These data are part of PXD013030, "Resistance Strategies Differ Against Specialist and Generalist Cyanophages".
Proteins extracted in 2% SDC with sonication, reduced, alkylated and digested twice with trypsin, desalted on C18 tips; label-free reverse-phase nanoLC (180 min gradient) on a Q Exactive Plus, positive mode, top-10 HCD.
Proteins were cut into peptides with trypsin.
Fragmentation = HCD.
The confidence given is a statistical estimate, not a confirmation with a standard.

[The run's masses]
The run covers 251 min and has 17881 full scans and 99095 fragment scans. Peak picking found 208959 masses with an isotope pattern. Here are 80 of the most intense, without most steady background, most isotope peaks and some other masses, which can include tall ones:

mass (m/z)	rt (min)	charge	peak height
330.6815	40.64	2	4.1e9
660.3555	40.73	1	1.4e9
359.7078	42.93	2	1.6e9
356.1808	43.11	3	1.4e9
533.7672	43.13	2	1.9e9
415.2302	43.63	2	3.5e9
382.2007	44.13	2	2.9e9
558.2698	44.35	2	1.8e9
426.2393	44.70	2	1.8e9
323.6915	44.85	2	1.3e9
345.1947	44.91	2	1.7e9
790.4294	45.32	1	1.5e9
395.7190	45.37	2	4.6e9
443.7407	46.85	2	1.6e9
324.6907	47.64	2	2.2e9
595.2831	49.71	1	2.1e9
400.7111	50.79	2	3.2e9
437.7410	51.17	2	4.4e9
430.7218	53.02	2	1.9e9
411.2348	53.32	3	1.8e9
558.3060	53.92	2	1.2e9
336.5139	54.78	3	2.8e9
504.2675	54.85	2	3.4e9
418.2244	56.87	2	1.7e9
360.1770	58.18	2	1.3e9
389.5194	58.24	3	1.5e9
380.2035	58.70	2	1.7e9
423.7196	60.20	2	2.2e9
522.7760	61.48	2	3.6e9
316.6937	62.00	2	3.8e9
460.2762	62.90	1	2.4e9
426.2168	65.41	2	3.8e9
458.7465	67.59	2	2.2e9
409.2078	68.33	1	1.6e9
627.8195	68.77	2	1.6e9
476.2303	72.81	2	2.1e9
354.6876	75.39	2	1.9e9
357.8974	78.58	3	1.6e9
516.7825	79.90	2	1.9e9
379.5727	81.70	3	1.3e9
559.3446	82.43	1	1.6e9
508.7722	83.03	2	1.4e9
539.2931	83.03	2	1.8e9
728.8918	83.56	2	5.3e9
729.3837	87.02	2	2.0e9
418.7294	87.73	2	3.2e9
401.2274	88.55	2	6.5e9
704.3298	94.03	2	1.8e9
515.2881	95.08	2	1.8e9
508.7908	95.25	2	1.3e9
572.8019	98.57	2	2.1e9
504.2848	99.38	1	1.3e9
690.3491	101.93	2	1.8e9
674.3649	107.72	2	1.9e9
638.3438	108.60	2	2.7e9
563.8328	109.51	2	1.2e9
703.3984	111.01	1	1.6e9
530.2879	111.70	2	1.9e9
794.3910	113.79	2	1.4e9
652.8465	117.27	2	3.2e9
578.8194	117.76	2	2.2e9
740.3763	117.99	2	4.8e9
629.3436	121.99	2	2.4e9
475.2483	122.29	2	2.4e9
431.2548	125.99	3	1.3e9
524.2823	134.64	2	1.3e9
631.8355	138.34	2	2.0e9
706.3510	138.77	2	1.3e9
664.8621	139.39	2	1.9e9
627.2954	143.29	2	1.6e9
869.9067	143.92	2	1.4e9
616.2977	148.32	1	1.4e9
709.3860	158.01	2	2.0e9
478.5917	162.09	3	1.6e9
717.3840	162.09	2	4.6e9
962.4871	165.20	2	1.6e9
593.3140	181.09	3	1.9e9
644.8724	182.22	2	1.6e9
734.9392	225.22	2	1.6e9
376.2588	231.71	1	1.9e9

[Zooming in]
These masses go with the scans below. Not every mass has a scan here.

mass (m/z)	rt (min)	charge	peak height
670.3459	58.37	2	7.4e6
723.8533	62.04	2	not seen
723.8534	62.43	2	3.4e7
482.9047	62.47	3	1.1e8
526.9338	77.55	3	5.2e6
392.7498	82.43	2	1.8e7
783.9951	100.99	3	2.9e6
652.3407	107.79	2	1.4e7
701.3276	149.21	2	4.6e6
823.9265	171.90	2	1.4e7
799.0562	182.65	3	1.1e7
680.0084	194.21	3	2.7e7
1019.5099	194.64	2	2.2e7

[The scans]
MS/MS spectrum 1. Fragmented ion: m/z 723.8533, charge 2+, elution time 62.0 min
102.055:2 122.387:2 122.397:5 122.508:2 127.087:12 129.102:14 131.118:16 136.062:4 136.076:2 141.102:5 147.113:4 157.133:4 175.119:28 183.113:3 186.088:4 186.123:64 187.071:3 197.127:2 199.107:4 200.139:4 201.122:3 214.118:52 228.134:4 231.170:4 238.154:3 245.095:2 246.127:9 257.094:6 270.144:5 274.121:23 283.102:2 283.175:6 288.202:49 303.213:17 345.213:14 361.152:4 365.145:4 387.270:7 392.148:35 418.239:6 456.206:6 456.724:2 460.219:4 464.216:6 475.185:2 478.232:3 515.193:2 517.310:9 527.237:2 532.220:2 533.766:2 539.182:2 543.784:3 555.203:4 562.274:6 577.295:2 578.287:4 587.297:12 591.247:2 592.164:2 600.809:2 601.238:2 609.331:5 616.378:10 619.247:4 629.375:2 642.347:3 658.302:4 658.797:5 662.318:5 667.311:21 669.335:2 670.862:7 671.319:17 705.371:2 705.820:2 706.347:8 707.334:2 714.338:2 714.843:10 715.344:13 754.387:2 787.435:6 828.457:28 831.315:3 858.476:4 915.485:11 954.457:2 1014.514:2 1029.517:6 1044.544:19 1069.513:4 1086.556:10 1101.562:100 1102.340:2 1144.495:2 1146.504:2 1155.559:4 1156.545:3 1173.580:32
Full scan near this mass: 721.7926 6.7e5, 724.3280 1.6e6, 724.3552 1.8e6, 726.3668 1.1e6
Best match: LC(+57.02)SGNSPDVVDRK
Match confidence: almost certain
Fragment assignments: 147.113 -> y1, 303.213 -> y2, 418.239 -> y3, 517.310 -> y4, 616.378 -> y5, 828.457 -> y7, 915.485 -> y8, 1029.517 -> y9, 1086.556 -> y10, 543.784 -> y10^2, 1173.580 -> y11, 587.297 -> y11^2, 667.311 -> y12^2, 274.121 -> b2, 361.152 -> b3, 532.220 -> b5, 619.247 -> b6, 831.315 -> b8, 1144.495 -> b11, 129.102 -> y1-H2O, 1069.513 -> y10-NH3, 1155.559 -> y11-H2O, 1156.545 -> y11-NH3, 578.287 -> y11-H2O^2, 658.302 -> y12-H2O^2, 658.797 -> y12-NH3^2, 515.193 -> b5-NH3, 601.238 -> b6-H2O, 246.127 -> a2, 714.843 -> precursor-H2O^2, 715.344 -> precursor-NH3^2

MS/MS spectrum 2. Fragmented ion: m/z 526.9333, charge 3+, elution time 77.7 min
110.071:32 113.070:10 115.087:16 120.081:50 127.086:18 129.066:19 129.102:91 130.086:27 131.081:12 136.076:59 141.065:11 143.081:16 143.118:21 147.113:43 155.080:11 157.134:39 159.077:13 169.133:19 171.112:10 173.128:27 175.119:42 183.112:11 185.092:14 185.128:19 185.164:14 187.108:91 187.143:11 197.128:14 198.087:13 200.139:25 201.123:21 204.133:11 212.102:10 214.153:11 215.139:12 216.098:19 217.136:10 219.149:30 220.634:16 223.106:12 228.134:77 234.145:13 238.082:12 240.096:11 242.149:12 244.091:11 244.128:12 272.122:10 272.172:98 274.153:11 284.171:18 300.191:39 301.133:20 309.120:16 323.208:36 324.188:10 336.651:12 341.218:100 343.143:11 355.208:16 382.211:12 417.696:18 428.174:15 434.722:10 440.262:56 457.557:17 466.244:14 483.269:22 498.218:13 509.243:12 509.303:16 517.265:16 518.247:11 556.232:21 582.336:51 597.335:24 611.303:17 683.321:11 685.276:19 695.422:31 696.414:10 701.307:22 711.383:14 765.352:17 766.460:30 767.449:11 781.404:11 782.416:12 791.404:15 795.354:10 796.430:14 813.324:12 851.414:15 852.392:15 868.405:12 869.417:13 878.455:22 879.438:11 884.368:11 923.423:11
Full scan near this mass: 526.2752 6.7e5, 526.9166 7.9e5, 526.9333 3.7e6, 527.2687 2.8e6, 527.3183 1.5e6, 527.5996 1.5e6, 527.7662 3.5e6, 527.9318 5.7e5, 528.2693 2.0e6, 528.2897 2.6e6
Best match: PSQDQEQALVQAHK
Match confidence: almost certain
Fragment assignments: 147.113 -> y1, 284.171 -> y2, 355.208 -> y3, 483.269 -> y4, 582.336 -> y5, 695.422 -> y6, 766.460 -> y7, 185.092 -> b2, 428.174 -> b4, 556.232 -> b5, 685.276 -> b6, 813.324 -> b7, 884.368 -> b8, 129.102 -> y1-H2O, 130.086 -> y1-NH3, 466.244 -> y4-NH3, 110.071 -> H immonium

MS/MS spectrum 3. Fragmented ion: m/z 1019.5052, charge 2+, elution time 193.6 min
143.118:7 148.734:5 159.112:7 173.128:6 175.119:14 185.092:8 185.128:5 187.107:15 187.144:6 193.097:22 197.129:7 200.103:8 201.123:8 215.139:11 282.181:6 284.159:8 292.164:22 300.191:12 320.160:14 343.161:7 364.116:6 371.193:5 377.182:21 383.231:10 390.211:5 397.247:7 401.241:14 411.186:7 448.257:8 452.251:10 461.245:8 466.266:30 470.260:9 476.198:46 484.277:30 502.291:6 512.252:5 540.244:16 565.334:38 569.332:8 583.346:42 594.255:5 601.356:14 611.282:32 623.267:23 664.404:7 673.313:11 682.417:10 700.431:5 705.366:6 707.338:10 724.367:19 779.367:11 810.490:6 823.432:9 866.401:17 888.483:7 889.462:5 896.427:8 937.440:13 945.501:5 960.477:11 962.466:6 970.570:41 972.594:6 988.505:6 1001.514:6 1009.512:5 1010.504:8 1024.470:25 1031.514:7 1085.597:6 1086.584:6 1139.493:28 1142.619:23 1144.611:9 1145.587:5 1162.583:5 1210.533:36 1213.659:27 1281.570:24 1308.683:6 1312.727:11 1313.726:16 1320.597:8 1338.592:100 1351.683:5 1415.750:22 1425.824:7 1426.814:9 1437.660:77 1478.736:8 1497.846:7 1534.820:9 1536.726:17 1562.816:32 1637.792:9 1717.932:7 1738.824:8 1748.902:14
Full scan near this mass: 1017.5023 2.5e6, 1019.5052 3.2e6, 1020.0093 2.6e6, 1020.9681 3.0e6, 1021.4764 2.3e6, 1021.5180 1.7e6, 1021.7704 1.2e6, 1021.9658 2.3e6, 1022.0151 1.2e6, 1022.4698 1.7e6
Best match: SVITTVVGAADSASRFPSASD
Match confidence: almost certain
Fragment assignments: 476.198 -> y5, 623.267 -> y6, 779.367 -> y7, 866.401 -> y8, 937.440 -> y9, 1024.470 -> y10, 1139.493 -> y11, 1210.533 -> y12, 1281.570 -> y13, 1338.592 -> y14, 1437.660 -> y15, 1536.726 -> y16, 1738.824 -> y18, 187.107 -> b2, 300.191 -> b3, 401.241 -> b4, 502.291 -> b5, 601.356 -> b6, 1415.750 -> b15, 1562.816 -> b16, 282.181 -> b3-H2O, 383.231 -> b4-H2O, 484.277 -> b5-H2O, 583.346 -> b6-H2O, 682.417 -> b7-H2O, 159.112 -> a2, 1534.820 -> a16, 1010.504 -> precursor-H2O^2, 173.128 -> internal TV-CO, 185.092 -> internal PS, 187.144 -> internal IT-CO, 197.129 -> internal IT-H2O, 200.103 -> internal GAA, 201.123 -> internal TV, 215.139 -> internal IT, 343.161 -> internal PSAS

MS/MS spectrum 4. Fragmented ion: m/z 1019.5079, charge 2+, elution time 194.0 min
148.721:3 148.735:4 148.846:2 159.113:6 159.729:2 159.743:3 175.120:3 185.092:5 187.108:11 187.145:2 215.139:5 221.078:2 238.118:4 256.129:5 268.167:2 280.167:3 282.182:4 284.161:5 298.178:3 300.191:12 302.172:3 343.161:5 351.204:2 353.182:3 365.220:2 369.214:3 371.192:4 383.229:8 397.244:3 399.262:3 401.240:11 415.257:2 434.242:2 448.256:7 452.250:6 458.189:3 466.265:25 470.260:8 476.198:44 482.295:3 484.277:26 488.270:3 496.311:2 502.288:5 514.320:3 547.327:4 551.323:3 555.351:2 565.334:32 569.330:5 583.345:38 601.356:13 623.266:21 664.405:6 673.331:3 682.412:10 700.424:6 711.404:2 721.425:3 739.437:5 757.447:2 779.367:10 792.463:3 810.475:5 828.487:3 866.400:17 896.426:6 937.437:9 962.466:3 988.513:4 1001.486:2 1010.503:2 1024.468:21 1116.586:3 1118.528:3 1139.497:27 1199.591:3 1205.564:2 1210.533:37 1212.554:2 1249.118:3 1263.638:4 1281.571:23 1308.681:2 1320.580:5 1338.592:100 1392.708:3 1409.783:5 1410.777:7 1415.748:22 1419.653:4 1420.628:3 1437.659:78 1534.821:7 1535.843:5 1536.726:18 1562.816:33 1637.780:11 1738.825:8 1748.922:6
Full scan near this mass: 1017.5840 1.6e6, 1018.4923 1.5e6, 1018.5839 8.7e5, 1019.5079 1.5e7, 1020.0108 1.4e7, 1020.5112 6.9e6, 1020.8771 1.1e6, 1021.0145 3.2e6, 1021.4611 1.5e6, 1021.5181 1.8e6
The same precursor as scan 3 and at about the same time. Shared peaks include scan 3's y10, y11, y12, y13, y14, y15, y16 and y18.
Best match: SVITTVVGAADSASRFPSASD
Match confidence: almost certain
Fragment assignments: 221.078 -> y2, 476.198 -> y5, 623.266 -> y6, 779.367 -> y7, 866.400 -> y8, 937.437 -> y9, 1024.468 -> y10, 1139.497 -> y11, 1210.533 -> y12, 1281.571 -> y13, 1338.592 -> y14, 1437.659 -> y15, 1536.726 -> y16, 1637.780 -> y17, 1738.825 -> y18, 187.108 -> b2, 300.191 -> b3, 401.240 -> b4, 502.288 -> b5, 601.356 -> b6, 700.424 -> b7, 757.447 -> b8, 828.487 -> b9, 1415.748 -> b15, 1562.816 -> b16, 458.189 -> y5-H2O, 1320.580 -> y14-H2O, 1419.653 -> y15-H2O, 1420.628 -> y15-NH3, 282.182 -> b3-H2O, 383.229 -> b4-H2O, 484.277 -> b5-H2O, 583.345 -> b6-H2O, 682.412 -> b7-H2O, 739.437 -> b8-H2O, 810.475 -> b9-H2O, 159.113 -> a2, 1534.821 -> a16, 1010.503 -> precursor-H2O^2, 185.092 -> internal PS, 187.145 -> internal IT-CO, 215.139 -> internal IT, 238.118 -> internal PSA-H2O, 256.129 -> internal PSA, 284.161 -> internal TTV-H2O, 302.172 -> internal TTV, 343.161 -> internal PSAS, 415.257 -> internal VITT

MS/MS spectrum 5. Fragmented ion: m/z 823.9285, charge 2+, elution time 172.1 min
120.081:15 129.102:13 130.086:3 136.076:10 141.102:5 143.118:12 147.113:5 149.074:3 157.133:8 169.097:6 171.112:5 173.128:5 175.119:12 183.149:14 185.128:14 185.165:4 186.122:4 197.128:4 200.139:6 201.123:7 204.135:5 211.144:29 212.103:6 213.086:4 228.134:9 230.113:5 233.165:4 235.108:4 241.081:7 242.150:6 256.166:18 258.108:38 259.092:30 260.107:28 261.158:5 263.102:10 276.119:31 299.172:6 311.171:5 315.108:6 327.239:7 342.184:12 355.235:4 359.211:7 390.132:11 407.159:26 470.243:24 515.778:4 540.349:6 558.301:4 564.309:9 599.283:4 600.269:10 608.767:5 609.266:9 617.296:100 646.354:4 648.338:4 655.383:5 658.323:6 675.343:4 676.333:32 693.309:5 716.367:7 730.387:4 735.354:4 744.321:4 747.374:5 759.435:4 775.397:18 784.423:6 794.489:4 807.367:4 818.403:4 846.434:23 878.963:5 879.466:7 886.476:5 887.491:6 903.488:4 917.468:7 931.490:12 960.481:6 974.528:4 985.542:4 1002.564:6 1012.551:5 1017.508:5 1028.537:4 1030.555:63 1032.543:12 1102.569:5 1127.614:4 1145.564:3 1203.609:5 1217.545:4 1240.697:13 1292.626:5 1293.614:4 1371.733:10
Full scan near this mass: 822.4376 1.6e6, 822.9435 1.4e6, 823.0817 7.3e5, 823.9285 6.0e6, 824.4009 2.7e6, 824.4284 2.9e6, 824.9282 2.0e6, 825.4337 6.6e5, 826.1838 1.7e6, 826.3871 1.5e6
Best match: IAAVGKDEFVPLMQE
Match confidence: almost certain
Fragment assignments: 276.119 -> y2, 407.159 -> y3, 617.296 -> y5, 716.367 -> y6, 1292.626 -> y11, 185.128 -> b2, 256.166 -> b3, 355.235 -> b4, 540.349 -> b6, 655.383 -> b7, 784.423 -> b8, 931.490 -> b9, 1030.555 -> b10, 515.778 -> b10^2, 1127.614 -> b11, 564.309 -> b11^2, 1240.697 -> b12, 1371.733 -> b13, 258.108 -> y2-H2O, 259.092 -> y2-NH3, 390.132 -> y3-NH3, 599.283 -> y5-H2O, 600.269 -> y5-NH3, 1012.551 -> b10-H2O, 157.133 -> a2, 327.239 -> a4, 1002.564 -> a10, 143.118 -> internal AV-CO, 171.112 -> internal AV, 183.149 -> internal PL-CO, 186.122 -> internal GK, 197.128 -> internal VP, 211.144 -> internal PL, 228.134 -> internal AVG, 242.150 -> internal AAV, 260.107 -> internal MQ, 299.172 -> internal AAVG, 342.184 -> internal PLM, 470.243 -> internal PLMQ, 120.081 -> F immonium

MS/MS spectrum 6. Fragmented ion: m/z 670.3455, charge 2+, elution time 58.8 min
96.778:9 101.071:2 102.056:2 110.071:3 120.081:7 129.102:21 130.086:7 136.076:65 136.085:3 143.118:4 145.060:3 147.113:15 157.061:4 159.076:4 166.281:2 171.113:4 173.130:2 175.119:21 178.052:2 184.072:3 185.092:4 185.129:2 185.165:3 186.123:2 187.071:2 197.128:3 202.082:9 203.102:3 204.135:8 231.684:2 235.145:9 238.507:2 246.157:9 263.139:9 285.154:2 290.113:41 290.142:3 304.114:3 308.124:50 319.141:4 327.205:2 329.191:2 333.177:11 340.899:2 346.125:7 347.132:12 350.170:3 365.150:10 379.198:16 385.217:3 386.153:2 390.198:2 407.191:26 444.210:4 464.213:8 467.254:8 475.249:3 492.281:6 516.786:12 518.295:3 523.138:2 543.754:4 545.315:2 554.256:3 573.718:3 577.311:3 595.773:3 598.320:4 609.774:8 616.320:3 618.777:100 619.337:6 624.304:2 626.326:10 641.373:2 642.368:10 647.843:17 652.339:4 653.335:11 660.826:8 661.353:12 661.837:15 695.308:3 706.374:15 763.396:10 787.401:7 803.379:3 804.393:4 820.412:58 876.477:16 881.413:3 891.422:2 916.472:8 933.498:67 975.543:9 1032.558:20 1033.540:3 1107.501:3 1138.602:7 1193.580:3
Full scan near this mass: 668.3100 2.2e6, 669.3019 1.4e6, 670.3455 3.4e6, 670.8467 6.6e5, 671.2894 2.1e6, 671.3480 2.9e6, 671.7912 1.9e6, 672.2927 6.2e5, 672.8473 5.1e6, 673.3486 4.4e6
Best match: GSYVLNSTKGE(+57.02)K
Match confidence: about even
Next best: GSYVLNSTK(+57.02)GEK, less likely
Positional isomers that this scan does not fully resolve.
Fragment assignments, taking the likeliest candidate: 147.113 -> y1, 333.177 -> y2, 390.198 -> y3, 518.295 -> y4, 619.337 -> y5, 706.374 -> y6, 820.412 -> y7, 933.498 -> y8, 467.254 -> y8^2, 1032.558 -> y9, 516.786 -> y9^2, 598.320 -> y10^2, 145.060 -> b2, 308.124 -> b3, 407.191 -> b4, 1193.580 -> b11, 129.102 -> y1-H2O, 130.086 -> y1-NH3, 803.379 -> y7-NH3, 916.472 -> y8-NH3, 290.113 -> b3-H2O, 804.393 -> b8-H2O, 379.198 -> a4, 661.837 -> precursor-NH3^2, 184.072 -> internal NS-H2O, 186.123 -> internal KG, 202.082 -> internal NS, 235.145 -> internal YV-CO, 263.139 -> internal YV, 327.205 -> internal VLN, 350.170 -> internal SYV, 136.076 -> Y immonium

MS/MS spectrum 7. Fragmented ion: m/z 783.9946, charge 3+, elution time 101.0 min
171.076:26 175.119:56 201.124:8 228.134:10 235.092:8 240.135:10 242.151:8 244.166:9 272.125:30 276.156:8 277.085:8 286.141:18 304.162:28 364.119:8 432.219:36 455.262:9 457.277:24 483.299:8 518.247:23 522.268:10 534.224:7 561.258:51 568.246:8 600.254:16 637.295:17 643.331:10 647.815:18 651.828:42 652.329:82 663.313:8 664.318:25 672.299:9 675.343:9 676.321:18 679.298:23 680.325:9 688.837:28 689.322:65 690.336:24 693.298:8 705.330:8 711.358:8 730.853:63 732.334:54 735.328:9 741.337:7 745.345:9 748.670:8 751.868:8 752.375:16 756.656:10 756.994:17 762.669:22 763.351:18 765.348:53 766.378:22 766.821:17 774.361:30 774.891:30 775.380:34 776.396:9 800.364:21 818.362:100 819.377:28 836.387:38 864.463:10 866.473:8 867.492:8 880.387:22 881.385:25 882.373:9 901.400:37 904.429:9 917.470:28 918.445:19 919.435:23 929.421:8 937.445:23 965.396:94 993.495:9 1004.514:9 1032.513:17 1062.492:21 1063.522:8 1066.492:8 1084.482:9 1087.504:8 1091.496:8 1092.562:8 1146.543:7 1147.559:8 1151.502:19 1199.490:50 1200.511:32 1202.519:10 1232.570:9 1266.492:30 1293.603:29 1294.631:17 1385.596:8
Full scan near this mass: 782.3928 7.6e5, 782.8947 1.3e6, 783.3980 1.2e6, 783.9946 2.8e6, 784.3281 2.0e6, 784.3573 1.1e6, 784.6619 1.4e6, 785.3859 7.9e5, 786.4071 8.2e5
Best match: VGEVHDGAATM(+15.99)DWM(+15.99)EQEQER
Match confidence: almost certain
Fragment assignments: 175.119 -> y1, 304.162 -> y2, 432.219 -> y3, 561.258 -> y4, 689.322 -> y5, 818.362 -> y6, 965.396 -> y7, 1266.492 -> y9, 286.141 -> b3, 522.268 -> b5, 637.295 -> b6, 765.348 -> b8, 836.387 -> b9, 937.445 -> b10, 1084.482 -> b11, 1199.490 -> b12, 600.254 -> b12^2, 1385.596 -> b13, 693.298 -> b13^2, 766.821 -> b14^2, 272.125 -> y4-H2O^2, 672.299 -> y5-NH3, 800.364 -> y6-H2O, 901.400 -> y7-CH4SO, 919.435 -> b10-H2O, 364.119 -> internal TM(+15.99)D

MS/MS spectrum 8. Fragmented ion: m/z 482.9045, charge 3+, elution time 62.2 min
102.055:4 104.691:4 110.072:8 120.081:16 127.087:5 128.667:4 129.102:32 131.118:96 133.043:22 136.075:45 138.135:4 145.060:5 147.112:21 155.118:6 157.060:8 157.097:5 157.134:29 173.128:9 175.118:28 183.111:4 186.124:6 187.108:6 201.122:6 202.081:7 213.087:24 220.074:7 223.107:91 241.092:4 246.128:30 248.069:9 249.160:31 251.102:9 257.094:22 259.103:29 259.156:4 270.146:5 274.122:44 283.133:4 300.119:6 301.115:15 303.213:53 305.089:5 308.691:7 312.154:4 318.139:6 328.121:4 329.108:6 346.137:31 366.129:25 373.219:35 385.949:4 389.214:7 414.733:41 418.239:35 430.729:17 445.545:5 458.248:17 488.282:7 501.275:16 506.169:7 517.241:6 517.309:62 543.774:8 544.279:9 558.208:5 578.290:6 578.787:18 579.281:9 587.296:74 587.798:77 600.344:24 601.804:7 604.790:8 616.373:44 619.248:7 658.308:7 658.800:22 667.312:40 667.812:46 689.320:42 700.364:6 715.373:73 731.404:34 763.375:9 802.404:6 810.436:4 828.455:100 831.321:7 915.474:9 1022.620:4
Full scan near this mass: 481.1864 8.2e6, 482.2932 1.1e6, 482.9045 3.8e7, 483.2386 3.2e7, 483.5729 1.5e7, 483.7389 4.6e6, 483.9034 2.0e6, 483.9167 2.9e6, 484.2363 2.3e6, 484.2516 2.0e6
The same neutral mass as scan 1, in a different charge state and at about the same time. The peaks in common include scan 1's y3, y4, y5, y7, y8, y10^2, y11^2 and y12^2.
Best match: LC(+57.02)SGNSPDVVDRK
Match confidence: almost certain
Fragment assignments: 147.112 -> y1, 303.213 -> y2, 418.239 -> y3, 517.309 -> y4, 259.156 -> y4^2, 616.373 -> y5, 308.691 -> y5^2, 731.404 -> y6, 828.455 -> y7, 414.733 -> y7^2, 915.474 -> y8, 458.248 -> y8^2, 543.774 -> y10^2, 587.296 -> y11^2, 667.312 -> y12^2, 274.122 -> b2, 619.248 -> b6, 831.321 -> b8, 129.102 -> y1-H2O, 810.436 -> y7-H2O, 578.290 -> y11-H2O^2, 578.787 -> y11-NH3^2, 658.308 -> y12-H2O^2, 658.800 -> y12-NH3^2, 246.128 -> a2, 241.092 -> internal SGN-H2O, 259.103 -> internal SGN, 300.119 -> internal SPD, 305.089 -> internal C(+57.02)SG, 312.154 -> internal PDV, 346.137 -> internal SGNS, 133.043 -> C(cam) immonium, 544.279 -> y10^2+i, 587.798 -> y11^2+i, 667.812 -> y12^2+i

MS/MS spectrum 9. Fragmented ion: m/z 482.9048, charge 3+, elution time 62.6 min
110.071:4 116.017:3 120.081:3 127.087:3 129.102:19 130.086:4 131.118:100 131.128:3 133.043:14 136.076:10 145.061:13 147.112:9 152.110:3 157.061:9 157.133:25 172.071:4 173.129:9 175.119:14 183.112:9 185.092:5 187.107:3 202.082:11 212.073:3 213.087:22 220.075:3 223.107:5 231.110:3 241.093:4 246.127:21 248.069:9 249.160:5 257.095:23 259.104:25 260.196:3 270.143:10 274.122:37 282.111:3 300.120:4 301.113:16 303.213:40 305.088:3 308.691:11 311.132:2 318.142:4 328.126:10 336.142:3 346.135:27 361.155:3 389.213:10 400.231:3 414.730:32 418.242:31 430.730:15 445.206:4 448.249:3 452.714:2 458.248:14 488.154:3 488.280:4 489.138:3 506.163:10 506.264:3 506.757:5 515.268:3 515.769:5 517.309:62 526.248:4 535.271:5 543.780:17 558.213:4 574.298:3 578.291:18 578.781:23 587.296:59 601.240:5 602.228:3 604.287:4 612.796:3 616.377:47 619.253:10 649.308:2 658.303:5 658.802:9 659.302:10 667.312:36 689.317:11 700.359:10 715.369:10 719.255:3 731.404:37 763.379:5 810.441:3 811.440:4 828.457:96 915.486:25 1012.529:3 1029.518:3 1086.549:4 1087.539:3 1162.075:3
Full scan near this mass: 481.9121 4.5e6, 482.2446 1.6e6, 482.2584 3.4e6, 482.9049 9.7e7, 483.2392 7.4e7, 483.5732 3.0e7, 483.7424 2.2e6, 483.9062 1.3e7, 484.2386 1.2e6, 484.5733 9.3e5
The same neutral mass as scan 1, in a different charge state. Recurring here: scan 1's y4, y5, y7, y8, y10, y10^2, y11^2 and y12^2.
Best match: LC(+57.02)SGNSPDVVDRK
Match confidence: almost certain
Fragment assignments: 147.112 -> y1, 303.213 -> y2, 152.110 -> y2^2, 418.242 -> y3, 517.309 -> y4, 616.377 -> y5, 308.691 -> y5^2, 731.404 -> y6, 828.457 -> y7, 414.730 -> y7^2, 915.486 -> y8, 458.248 -> y8^2, 515.268 -> y9^2, 1086.549 -> y10, 543.780 -> y10^2, 587.296 -> y11^2, 667.312 -> y12^2, 274.122 -> b2, 361.155 -> b3, 619.253 -> b6, 129.102 -> y1-H2O, 130.086 -> y1-NH3, 400.231 -> y3-H2O, 810.441 -> y7-H2O, 506.264 -> y9-H2O^2, 506.757 -> y9-NH3^2, 535.271 -> y10-NH3^2, 578.291 -> y11-H2O^2, 578.781 -> y11-NH3^2, 658.303 -> y12-H2O^2, 658.802 -> y12-NH3^2, 601.240 -> b6-H2O, 602.228 -> b6-NH3, 246.127 -> a2, 145.061 -> internal SG, 172.071 -> internal GN, 185.092 -> internal SP, 202.082 -> internal NS, 213.087 -> internal PD, 220.075 -> internal C(+57.02)S-CO, 241.093 -> internal SGN-H2O, 248.069 -> internal C(+57.02)S, 259.104 -> internal SGN, 282.111 -> internal SPD-H2O, 300.120 -> internal SPD, 346.135 -> internal SGNS, 526.248 -> internal PDVVD, 133.043 -> C(cam) immonium, 659.302 -> y12-NH3^2+i

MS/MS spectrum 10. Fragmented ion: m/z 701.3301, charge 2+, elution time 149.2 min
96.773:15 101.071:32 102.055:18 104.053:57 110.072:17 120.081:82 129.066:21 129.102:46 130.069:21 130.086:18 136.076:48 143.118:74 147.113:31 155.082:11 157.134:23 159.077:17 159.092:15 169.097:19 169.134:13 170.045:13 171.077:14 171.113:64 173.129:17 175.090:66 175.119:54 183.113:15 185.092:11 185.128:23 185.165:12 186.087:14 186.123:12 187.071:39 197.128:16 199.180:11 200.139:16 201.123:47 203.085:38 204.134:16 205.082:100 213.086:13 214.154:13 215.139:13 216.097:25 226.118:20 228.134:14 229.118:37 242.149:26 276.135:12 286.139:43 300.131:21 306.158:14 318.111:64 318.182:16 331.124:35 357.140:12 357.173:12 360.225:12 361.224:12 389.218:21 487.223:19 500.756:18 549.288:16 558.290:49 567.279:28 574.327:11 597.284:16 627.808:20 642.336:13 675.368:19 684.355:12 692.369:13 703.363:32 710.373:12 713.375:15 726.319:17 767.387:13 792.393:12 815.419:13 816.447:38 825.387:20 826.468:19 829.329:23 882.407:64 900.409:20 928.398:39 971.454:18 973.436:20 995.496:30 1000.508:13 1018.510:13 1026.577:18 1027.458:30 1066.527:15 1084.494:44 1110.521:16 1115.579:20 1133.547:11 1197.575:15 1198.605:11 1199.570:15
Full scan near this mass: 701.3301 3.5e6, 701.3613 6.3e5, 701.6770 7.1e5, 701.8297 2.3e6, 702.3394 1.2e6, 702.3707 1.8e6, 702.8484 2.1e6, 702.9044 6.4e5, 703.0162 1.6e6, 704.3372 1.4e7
Best match: MADLTC(+57.02)HVVGLDA
Match confidence: almost certain
Fragment assignments: 205.082 -> y2, 710.373 -> y7, 971.454 -> y9, 1199.570 -> y11, 203.085 -> b2, 318.111 -> b3, 829.329 -> b7, 928.398 -> b8, 1027.458 -> b9, 1084.494 -> b10, 1197.575 -> b11, 187.071 -> y2-H2O, 357.173 -> y4-H2O, 692.369 -> y7-H2O, 1066.527 -> y10-H2O, 175.090 -> a2, 900.409 -> a8, 286.139 -> internal GLD, 104.053 -> M immonium, 110.072 -> H immonium

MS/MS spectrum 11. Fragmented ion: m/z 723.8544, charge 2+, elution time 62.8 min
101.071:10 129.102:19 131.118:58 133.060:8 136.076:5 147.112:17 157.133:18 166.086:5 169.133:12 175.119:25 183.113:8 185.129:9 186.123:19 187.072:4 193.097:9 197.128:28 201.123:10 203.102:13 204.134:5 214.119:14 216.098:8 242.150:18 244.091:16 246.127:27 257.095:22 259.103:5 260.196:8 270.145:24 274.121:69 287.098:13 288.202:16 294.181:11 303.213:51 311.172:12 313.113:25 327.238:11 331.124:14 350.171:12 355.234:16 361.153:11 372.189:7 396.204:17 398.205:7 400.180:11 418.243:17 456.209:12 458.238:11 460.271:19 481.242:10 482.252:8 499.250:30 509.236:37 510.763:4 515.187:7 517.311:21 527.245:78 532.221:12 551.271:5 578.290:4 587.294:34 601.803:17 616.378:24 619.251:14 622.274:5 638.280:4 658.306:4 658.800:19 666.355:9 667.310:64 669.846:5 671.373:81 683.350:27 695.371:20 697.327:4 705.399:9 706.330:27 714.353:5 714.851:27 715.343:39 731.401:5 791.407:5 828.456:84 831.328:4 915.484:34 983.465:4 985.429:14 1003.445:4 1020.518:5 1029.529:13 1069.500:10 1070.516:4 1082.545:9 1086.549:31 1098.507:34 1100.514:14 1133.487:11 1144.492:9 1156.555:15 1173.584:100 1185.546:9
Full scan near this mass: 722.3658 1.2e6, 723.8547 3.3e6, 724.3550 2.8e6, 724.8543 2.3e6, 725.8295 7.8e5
Same neutral mass as scan 9, in a different charge state and at about the same time. Recurring here: scan 9's y4, y5, y6, y7, y8, y10, y11^2 and y12^2.
Best match: LC(+57.02)SGNSPDVVDRK
Match confidence: almost certain
Fragment assignments: 147.112 -> y1, 303.213 -> y2, 418.243 -> y3, 517.311 -> y4, 616.378 -> y5, 731.401 -> y6, 828.456 -> y7, 915.484 -> y8, 1029.529 -> y9, 1086.549 -> y10, 1173.584 -> y11, 587.294 -> y11^2, 667.310 -> y12^2, 274.121 -> b2, 361.153 -> b3, 532.221 -> b5, 619.251 -> b6, 831.328 -> b8, 1144.492 -> b11, 129.102 -> y1-H2O, 1156.555 -> y11-NH3, 578.290 -> y11-H2O^2, 658.306 -> y12-H2O^2, 658.800 -> y12-NH3^2, 515.187 -> b5-NH3, 246.127 -> a2, 714.851 -> precursor-H2O^2, 715.343 -> precursor-NH3^2, 259.103 -> internal SGN

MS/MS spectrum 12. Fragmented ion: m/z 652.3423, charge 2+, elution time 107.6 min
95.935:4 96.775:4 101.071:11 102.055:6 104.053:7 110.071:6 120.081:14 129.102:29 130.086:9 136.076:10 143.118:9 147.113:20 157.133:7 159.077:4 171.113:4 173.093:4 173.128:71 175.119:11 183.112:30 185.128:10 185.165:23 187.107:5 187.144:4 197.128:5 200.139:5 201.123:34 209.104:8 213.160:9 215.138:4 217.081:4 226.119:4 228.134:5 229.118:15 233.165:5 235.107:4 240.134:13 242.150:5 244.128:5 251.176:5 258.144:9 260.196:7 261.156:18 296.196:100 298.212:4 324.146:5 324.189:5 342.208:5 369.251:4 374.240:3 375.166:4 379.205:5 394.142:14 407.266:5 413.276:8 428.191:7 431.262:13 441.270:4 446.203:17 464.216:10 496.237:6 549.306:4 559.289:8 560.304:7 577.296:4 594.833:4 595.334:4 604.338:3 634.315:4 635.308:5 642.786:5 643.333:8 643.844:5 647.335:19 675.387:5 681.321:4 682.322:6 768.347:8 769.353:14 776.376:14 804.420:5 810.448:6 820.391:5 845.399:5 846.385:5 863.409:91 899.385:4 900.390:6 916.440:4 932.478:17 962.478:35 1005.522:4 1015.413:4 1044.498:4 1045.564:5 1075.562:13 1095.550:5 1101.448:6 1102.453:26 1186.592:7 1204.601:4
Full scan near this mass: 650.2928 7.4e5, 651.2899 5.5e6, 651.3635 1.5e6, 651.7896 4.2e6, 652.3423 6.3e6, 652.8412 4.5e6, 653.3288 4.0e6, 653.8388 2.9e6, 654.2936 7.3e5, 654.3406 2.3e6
Best match: VT(+27.99)LVSESEGLNK
Match confidence: highly likely
Fragment assignments: 147.113 -> y1, 261.156 -> y2, 374.240 -> y3, 431.262 -> y4, 560.304 -> y5, 647.335 -> y6, 776.376 -> y7, 863.409 -> y8, 962.478 -> y9, 1075.562 -> y10, 1204.601 -> y11, 229.118 -> b2, 441.270 -> b4, 129.102 -> y1-H2O, 130.086 -> y1-NH3, 244.128 -> y2-NH3, 845.399 -> y8-H2O, 846.385 -> y8-NH3, 1186.592 -> y11-H2O, 324.189 -> b3-H2O, 201.123 -> a2, 413.276 -> a4, 643.333 -> precursor-H2O^2, 102.055 -> E immonium

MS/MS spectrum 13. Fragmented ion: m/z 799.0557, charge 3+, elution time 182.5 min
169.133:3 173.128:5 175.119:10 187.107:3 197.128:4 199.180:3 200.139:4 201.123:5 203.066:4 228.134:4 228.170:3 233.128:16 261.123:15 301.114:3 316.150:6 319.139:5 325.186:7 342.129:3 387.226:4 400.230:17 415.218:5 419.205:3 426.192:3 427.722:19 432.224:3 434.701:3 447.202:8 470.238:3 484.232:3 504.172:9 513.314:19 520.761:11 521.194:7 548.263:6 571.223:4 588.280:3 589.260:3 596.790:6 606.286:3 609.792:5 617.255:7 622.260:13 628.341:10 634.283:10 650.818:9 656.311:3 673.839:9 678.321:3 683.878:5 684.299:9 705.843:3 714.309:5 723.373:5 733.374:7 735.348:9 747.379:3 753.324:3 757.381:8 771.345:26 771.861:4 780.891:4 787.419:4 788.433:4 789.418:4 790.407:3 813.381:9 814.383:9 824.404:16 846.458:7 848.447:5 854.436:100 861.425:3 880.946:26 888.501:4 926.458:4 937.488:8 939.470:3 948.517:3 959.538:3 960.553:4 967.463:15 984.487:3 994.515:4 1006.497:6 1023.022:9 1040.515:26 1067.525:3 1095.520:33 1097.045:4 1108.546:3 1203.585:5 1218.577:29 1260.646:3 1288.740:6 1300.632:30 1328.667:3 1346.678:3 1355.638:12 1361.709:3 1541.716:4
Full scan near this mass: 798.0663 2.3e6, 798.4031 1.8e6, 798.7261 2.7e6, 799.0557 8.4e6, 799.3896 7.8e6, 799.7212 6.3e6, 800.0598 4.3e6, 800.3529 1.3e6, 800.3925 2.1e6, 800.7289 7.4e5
Best match: SDFGNIISDVKPDGTLITAC(+57.02)DR at M+1
Match confidence: almost certain
Fragment assignments: 175.119 -> y1, 622.260 -> y5, 735.348 -> y6, 1006.497 -> y9, 1218.577 -> y11, 609.792 -> y11^2, 1346.678 -> y12, 673.839 -> y12^2, 723.373 -> y13^2, 780.891 -> y14^2, 824.404 -> y15^2, 880.946 -> y16^2, 994.515 -> y18^2, 1023.022 -> y19^2, 203.066 -> b2, 521.194 -> b5, 634.283 -> b6, 937.488 -> b18^2, 1328.667 -> y12-H2O, 504.172 -> b5-NH3, 617.255 -> b6-NH3, 606.286 -> a6, 316.150 -> internal ISD, 319.139 -> internal FGN, 415.218 -> internal ISDV, 432.224 -> internal FGNI

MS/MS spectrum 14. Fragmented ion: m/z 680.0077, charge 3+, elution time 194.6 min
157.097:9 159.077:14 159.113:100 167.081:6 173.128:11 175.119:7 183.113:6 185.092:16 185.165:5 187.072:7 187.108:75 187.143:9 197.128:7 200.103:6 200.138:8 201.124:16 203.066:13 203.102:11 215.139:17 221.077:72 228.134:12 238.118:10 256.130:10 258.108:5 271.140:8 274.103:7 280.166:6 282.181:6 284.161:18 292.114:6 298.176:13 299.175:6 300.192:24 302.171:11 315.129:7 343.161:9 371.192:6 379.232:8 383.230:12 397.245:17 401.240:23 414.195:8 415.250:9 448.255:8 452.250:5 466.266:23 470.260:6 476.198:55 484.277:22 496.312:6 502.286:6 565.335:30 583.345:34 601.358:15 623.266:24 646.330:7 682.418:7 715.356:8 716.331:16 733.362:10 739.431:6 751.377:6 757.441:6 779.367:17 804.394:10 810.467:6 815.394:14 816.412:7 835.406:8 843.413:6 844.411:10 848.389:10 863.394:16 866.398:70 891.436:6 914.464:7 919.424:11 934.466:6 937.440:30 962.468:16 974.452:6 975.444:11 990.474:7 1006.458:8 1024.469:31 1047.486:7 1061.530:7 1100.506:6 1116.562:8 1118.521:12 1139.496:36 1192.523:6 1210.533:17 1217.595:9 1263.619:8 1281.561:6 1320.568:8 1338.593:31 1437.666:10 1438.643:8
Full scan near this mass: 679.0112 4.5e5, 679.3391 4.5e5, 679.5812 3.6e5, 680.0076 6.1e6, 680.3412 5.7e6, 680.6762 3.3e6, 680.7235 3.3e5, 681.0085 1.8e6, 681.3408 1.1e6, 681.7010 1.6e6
The same neutral mass as scan 4, at another charge. The peaks in common include scan 4's y8, y9, y10, y11, y12, y13, y14 and y15.
Best match: SVITTVVGAADSASRFPSASD
Match confidence: almost certain
Fragment assignments: 221.077 -> y2, 292.114 -> y3, 476.198 -> y5, 623.266 -> y6, 779.367 -> y7, 866.398 -> y8, 937.440 -> y9, 1024.469 -> y10, 1139.496 -> y11, 1210.533 -> y12, 1281.561 -> y13, 1338.593 -> y14, 1437.666 -> y15, 187.108 -> b2, 300.192 -> b3, 401.240 -> b4, 502.286 -> b5, 601.358 -> b6, 757.441 -> b8, 203.066 -> y2-H2O, 274.103 -> y3-H2O, 848.389 -> y8-H2O, 919.424 -> y9-H2O, 1006.458 -> y10-H2O, 1192.523 -> y12-H2O, 282.181 -> b3-H2O, 383.230 -> b4-H2O, 484.277 -> b5-H2O, 583.345 -> b6-H2O, 682.418 -> b7-H2O, 739.431 -> b8-H2O, 810.467 -> b9-H2O, 159.113 -> a2, 157.097 -> internal VG, 159.077 -> internal SA, 167.081 -> internal PS-H2O, 173.128 -> internal TV-CO, 183.113 -> internal TV-H2O, 185.092 -> internal PS, 187.072 -> internal AD, 187.143 -> internal IT-CO, 197.128 -> internal IT-H2O, 200.103 -> internal GAA, 201.124 -> internal TV, 203.102 -> internal TT, 215.139 -> internal IT, 228.134 -> internal VGA, 238.118 -> internal PSA-H2O, 256.130 -> internal PSA, 258.108 -> internal AAD, 284.161 -> internal TTV-H2O, 302.171 -> internal TTV, 315.129 -> internal GAAD, 343.161 -> internal PSAS

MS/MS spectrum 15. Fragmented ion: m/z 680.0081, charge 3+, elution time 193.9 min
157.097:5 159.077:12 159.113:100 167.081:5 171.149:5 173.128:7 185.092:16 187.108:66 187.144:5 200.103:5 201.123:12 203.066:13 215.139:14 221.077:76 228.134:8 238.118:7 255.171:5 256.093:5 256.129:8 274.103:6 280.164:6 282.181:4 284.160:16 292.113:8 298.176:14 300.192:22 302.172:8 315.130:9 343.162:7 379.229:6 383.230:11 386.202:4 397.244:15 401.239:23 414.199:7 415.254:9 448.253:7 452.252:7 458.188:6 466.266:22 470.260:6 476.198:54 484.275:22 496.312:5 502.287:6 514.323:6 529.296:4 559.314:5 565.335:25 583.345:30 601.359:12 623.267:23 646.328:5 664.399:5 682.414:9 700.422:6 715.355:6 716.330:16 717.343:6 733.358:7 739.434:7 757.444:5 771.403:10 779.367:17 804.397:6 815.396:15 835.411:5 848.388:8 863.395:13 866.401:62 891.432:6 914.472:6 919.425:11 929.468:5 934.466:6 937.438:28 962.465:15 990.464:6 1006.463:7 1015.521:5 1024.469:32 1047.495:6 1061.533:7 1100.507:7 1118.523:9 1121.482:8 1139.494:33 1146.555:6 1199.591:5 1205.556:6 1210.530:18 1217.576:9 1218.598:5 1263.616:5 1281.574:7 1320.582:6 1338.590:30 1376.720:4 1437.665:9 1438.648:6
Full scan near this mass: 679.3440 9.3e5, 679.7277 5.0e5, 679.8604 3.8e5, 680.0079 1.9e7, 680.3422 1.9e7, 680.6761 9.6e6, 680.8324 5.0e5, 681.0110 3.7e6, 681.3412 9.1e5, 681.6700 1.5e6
The same precursor as scan 14. The peaks in common include that scan's y8, y9, y10, y11, y12, y13, y14 and y15.
Best match: SVITTVVGAADSASRFPSASD
Match confidence: almost certain
Fragment assignments: 221.077 -> y2, 292.113 -> y3, 476.198 -> y5, 623.267 -> y6, 779.367 -> y7, 866.401 -> y8, 937.438 -> y9, 1024.469 -> y10, 1139.494 -> y11, 1210.530 -> y12, 1281.574 -> y13, 1338.590 -> y14, 1437.665 -> y15, 187.108 -> b2, 300.192 -> b3, 401.239 -> b4, 502.287 -> b5, 601.359 -> b6, 700.422 -> b7, 757.444 -> b8, 203.066 -> y2-H2O, 274.103 -> y3-H2O, 458.188 -> y5-H2O, 848.388 -> y8-H2O, 919.425 -> y9-H2O, 1006.463 -> y10-H2O, 1121.482 -> y11-H2O, 1320.582 -> y14-H2O, 282.181 -> b3-H2O, 383.230 -> b4-H2O, 484.275 -> b5-H2O, 583.345 -> b6-H2O, 682.414 -> b7-H2O, 739.434 -> b8-H2O, 159.113 -> a2, 157.097 -> internal VG, 159.077 -> internal SA, 167.081 -> internal PS-H2O, 173.128 -> internal TV-CO, 185.092 -> internal PS, 187.144 -> internal IT-CO, 200.103 -> internal GAA, 201.123 -> internal TV, 215.139 -> internal IT, 228.134 -> internal VGA, 238.118 -> internal PSA-H2O, 256.129 -> internal PSA, 284.160 -> internal TTV-H2O, 302.172 -> internal TTV, 315.130 -> internal GAAD, 343.162 -> internal PSAS, 415.254 -> internal VITT

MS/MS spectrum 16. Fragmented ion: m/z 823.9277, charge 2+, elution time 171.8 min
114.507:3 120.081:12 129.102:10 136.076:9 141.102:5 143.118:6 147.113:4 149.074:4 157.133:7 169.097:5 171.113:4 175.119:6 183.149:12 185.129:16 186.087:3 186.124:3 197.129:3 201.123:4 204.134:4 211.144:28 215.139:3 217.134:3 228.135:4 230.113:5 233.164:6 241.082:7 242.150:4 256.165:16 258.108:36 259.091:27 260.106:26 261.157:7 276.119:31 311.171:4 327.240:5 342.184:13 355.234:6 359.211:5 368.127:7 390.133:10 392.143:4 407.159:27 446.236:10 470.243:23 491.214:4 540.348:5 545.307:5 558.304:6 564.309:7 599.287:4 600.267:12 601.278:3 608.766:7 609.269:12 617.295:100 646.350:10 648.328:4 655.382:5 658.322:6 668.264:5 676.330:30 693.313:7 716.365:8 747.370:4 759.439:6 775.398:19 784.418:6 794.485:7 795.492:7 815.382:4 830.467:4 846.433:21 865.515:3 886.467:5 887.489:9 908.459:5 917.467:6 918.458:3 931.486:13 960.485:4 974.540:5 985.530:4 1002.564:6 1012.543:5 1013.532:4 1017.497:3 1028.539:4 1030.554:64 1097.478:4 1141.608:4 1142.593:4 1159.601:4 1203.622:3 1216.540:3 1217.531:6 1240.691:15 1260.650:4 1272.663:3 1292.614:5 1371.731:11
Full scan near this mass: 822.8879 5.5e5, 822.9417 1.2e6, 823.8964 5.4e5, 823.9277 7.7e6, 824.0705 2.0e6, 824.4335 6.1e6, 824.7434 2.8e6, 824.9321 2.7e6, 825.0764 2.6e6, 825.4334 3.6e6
Same precursor as scan 5 and at about the same time. Recurring here: that scan's b11^2, b12, b13, y2, y3, y5, y6 and y11.
Best match: IAAVGKDEFVPLMQE
Match confidence: almost certain
Fragment assignments: 276.119 -> y2, 407.159 -> y3, 617.295 -> y5, 716.365 -> y6, 1292.614 -> y11, 185.129 -> b2, 256.165 -> b3, 355.234 -> b4, 540.348 -> b6, 655.382 -> b7, 784.418 -> b8, 931.486 -> b9, 1030.554 -> b10, 564.309 -> b11^2, 1240.691 -> b12, 1371.731 -> b13, 258.108 -> y2-H2O, 259.091 -> y2-NH3, 390.133 -> y3-NH3, 599.287 -> y5-H2O, 600.267 -> y5-NH3, 1012.543 -> b10-H2O, 1013.532 -> b10-NH3, 157.133 -> a2, 327.240 -> a4, 1002.564 -> a10, 143.118 -> internal AV-CO, 171.113 -> internal AV, 183.149 -> internal PL-CO, 186.124 -> internal GK, 197.129 -> internal VP, 211.144 -> internal PL, 228.135 -> internal AVG, 242.150 -> internal AAV, 260.106 -> internal MQ, 342.184 -> internal PLM, 392.143 -> internal DEF, 470.243 -> internal PLMQ, 491.214 -> internal DEFV, 120.081 -> F immonium

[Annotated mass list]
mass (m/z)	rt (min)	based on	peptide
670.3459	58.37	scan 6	GSYVLNSTKGE(+57.02)K (uncertain)
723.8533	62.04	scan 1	LC(+57.02)SGNSPDVVDRK
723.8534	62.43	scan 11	LC(+57.02)SGNSPDVVDRK
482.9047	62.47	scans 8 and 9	LC(+57.02)SGNSPDVVDRK
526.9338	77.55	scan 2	PSQDQEQALVQAHK
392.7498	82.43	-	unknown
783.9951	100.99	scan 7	VGEVHDGAATM(+15.99)DWM(+15.99)EQEQER
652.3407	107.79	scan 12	VT(+27.99)LVSESEGLNK
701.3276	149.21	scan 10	MADLTC(+57.02)HVVGLDA
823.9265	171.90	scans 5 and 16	IAAVGKDEFVPLMQE
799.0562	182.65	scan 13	SDFGNIISDVKPDGTLITAC(+57.02)DR at M+1
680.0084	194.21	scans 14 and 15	SVITTVVGAADSASRFPSASD
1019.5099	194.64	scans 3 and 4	SVITTVVGAADSASRFPSASD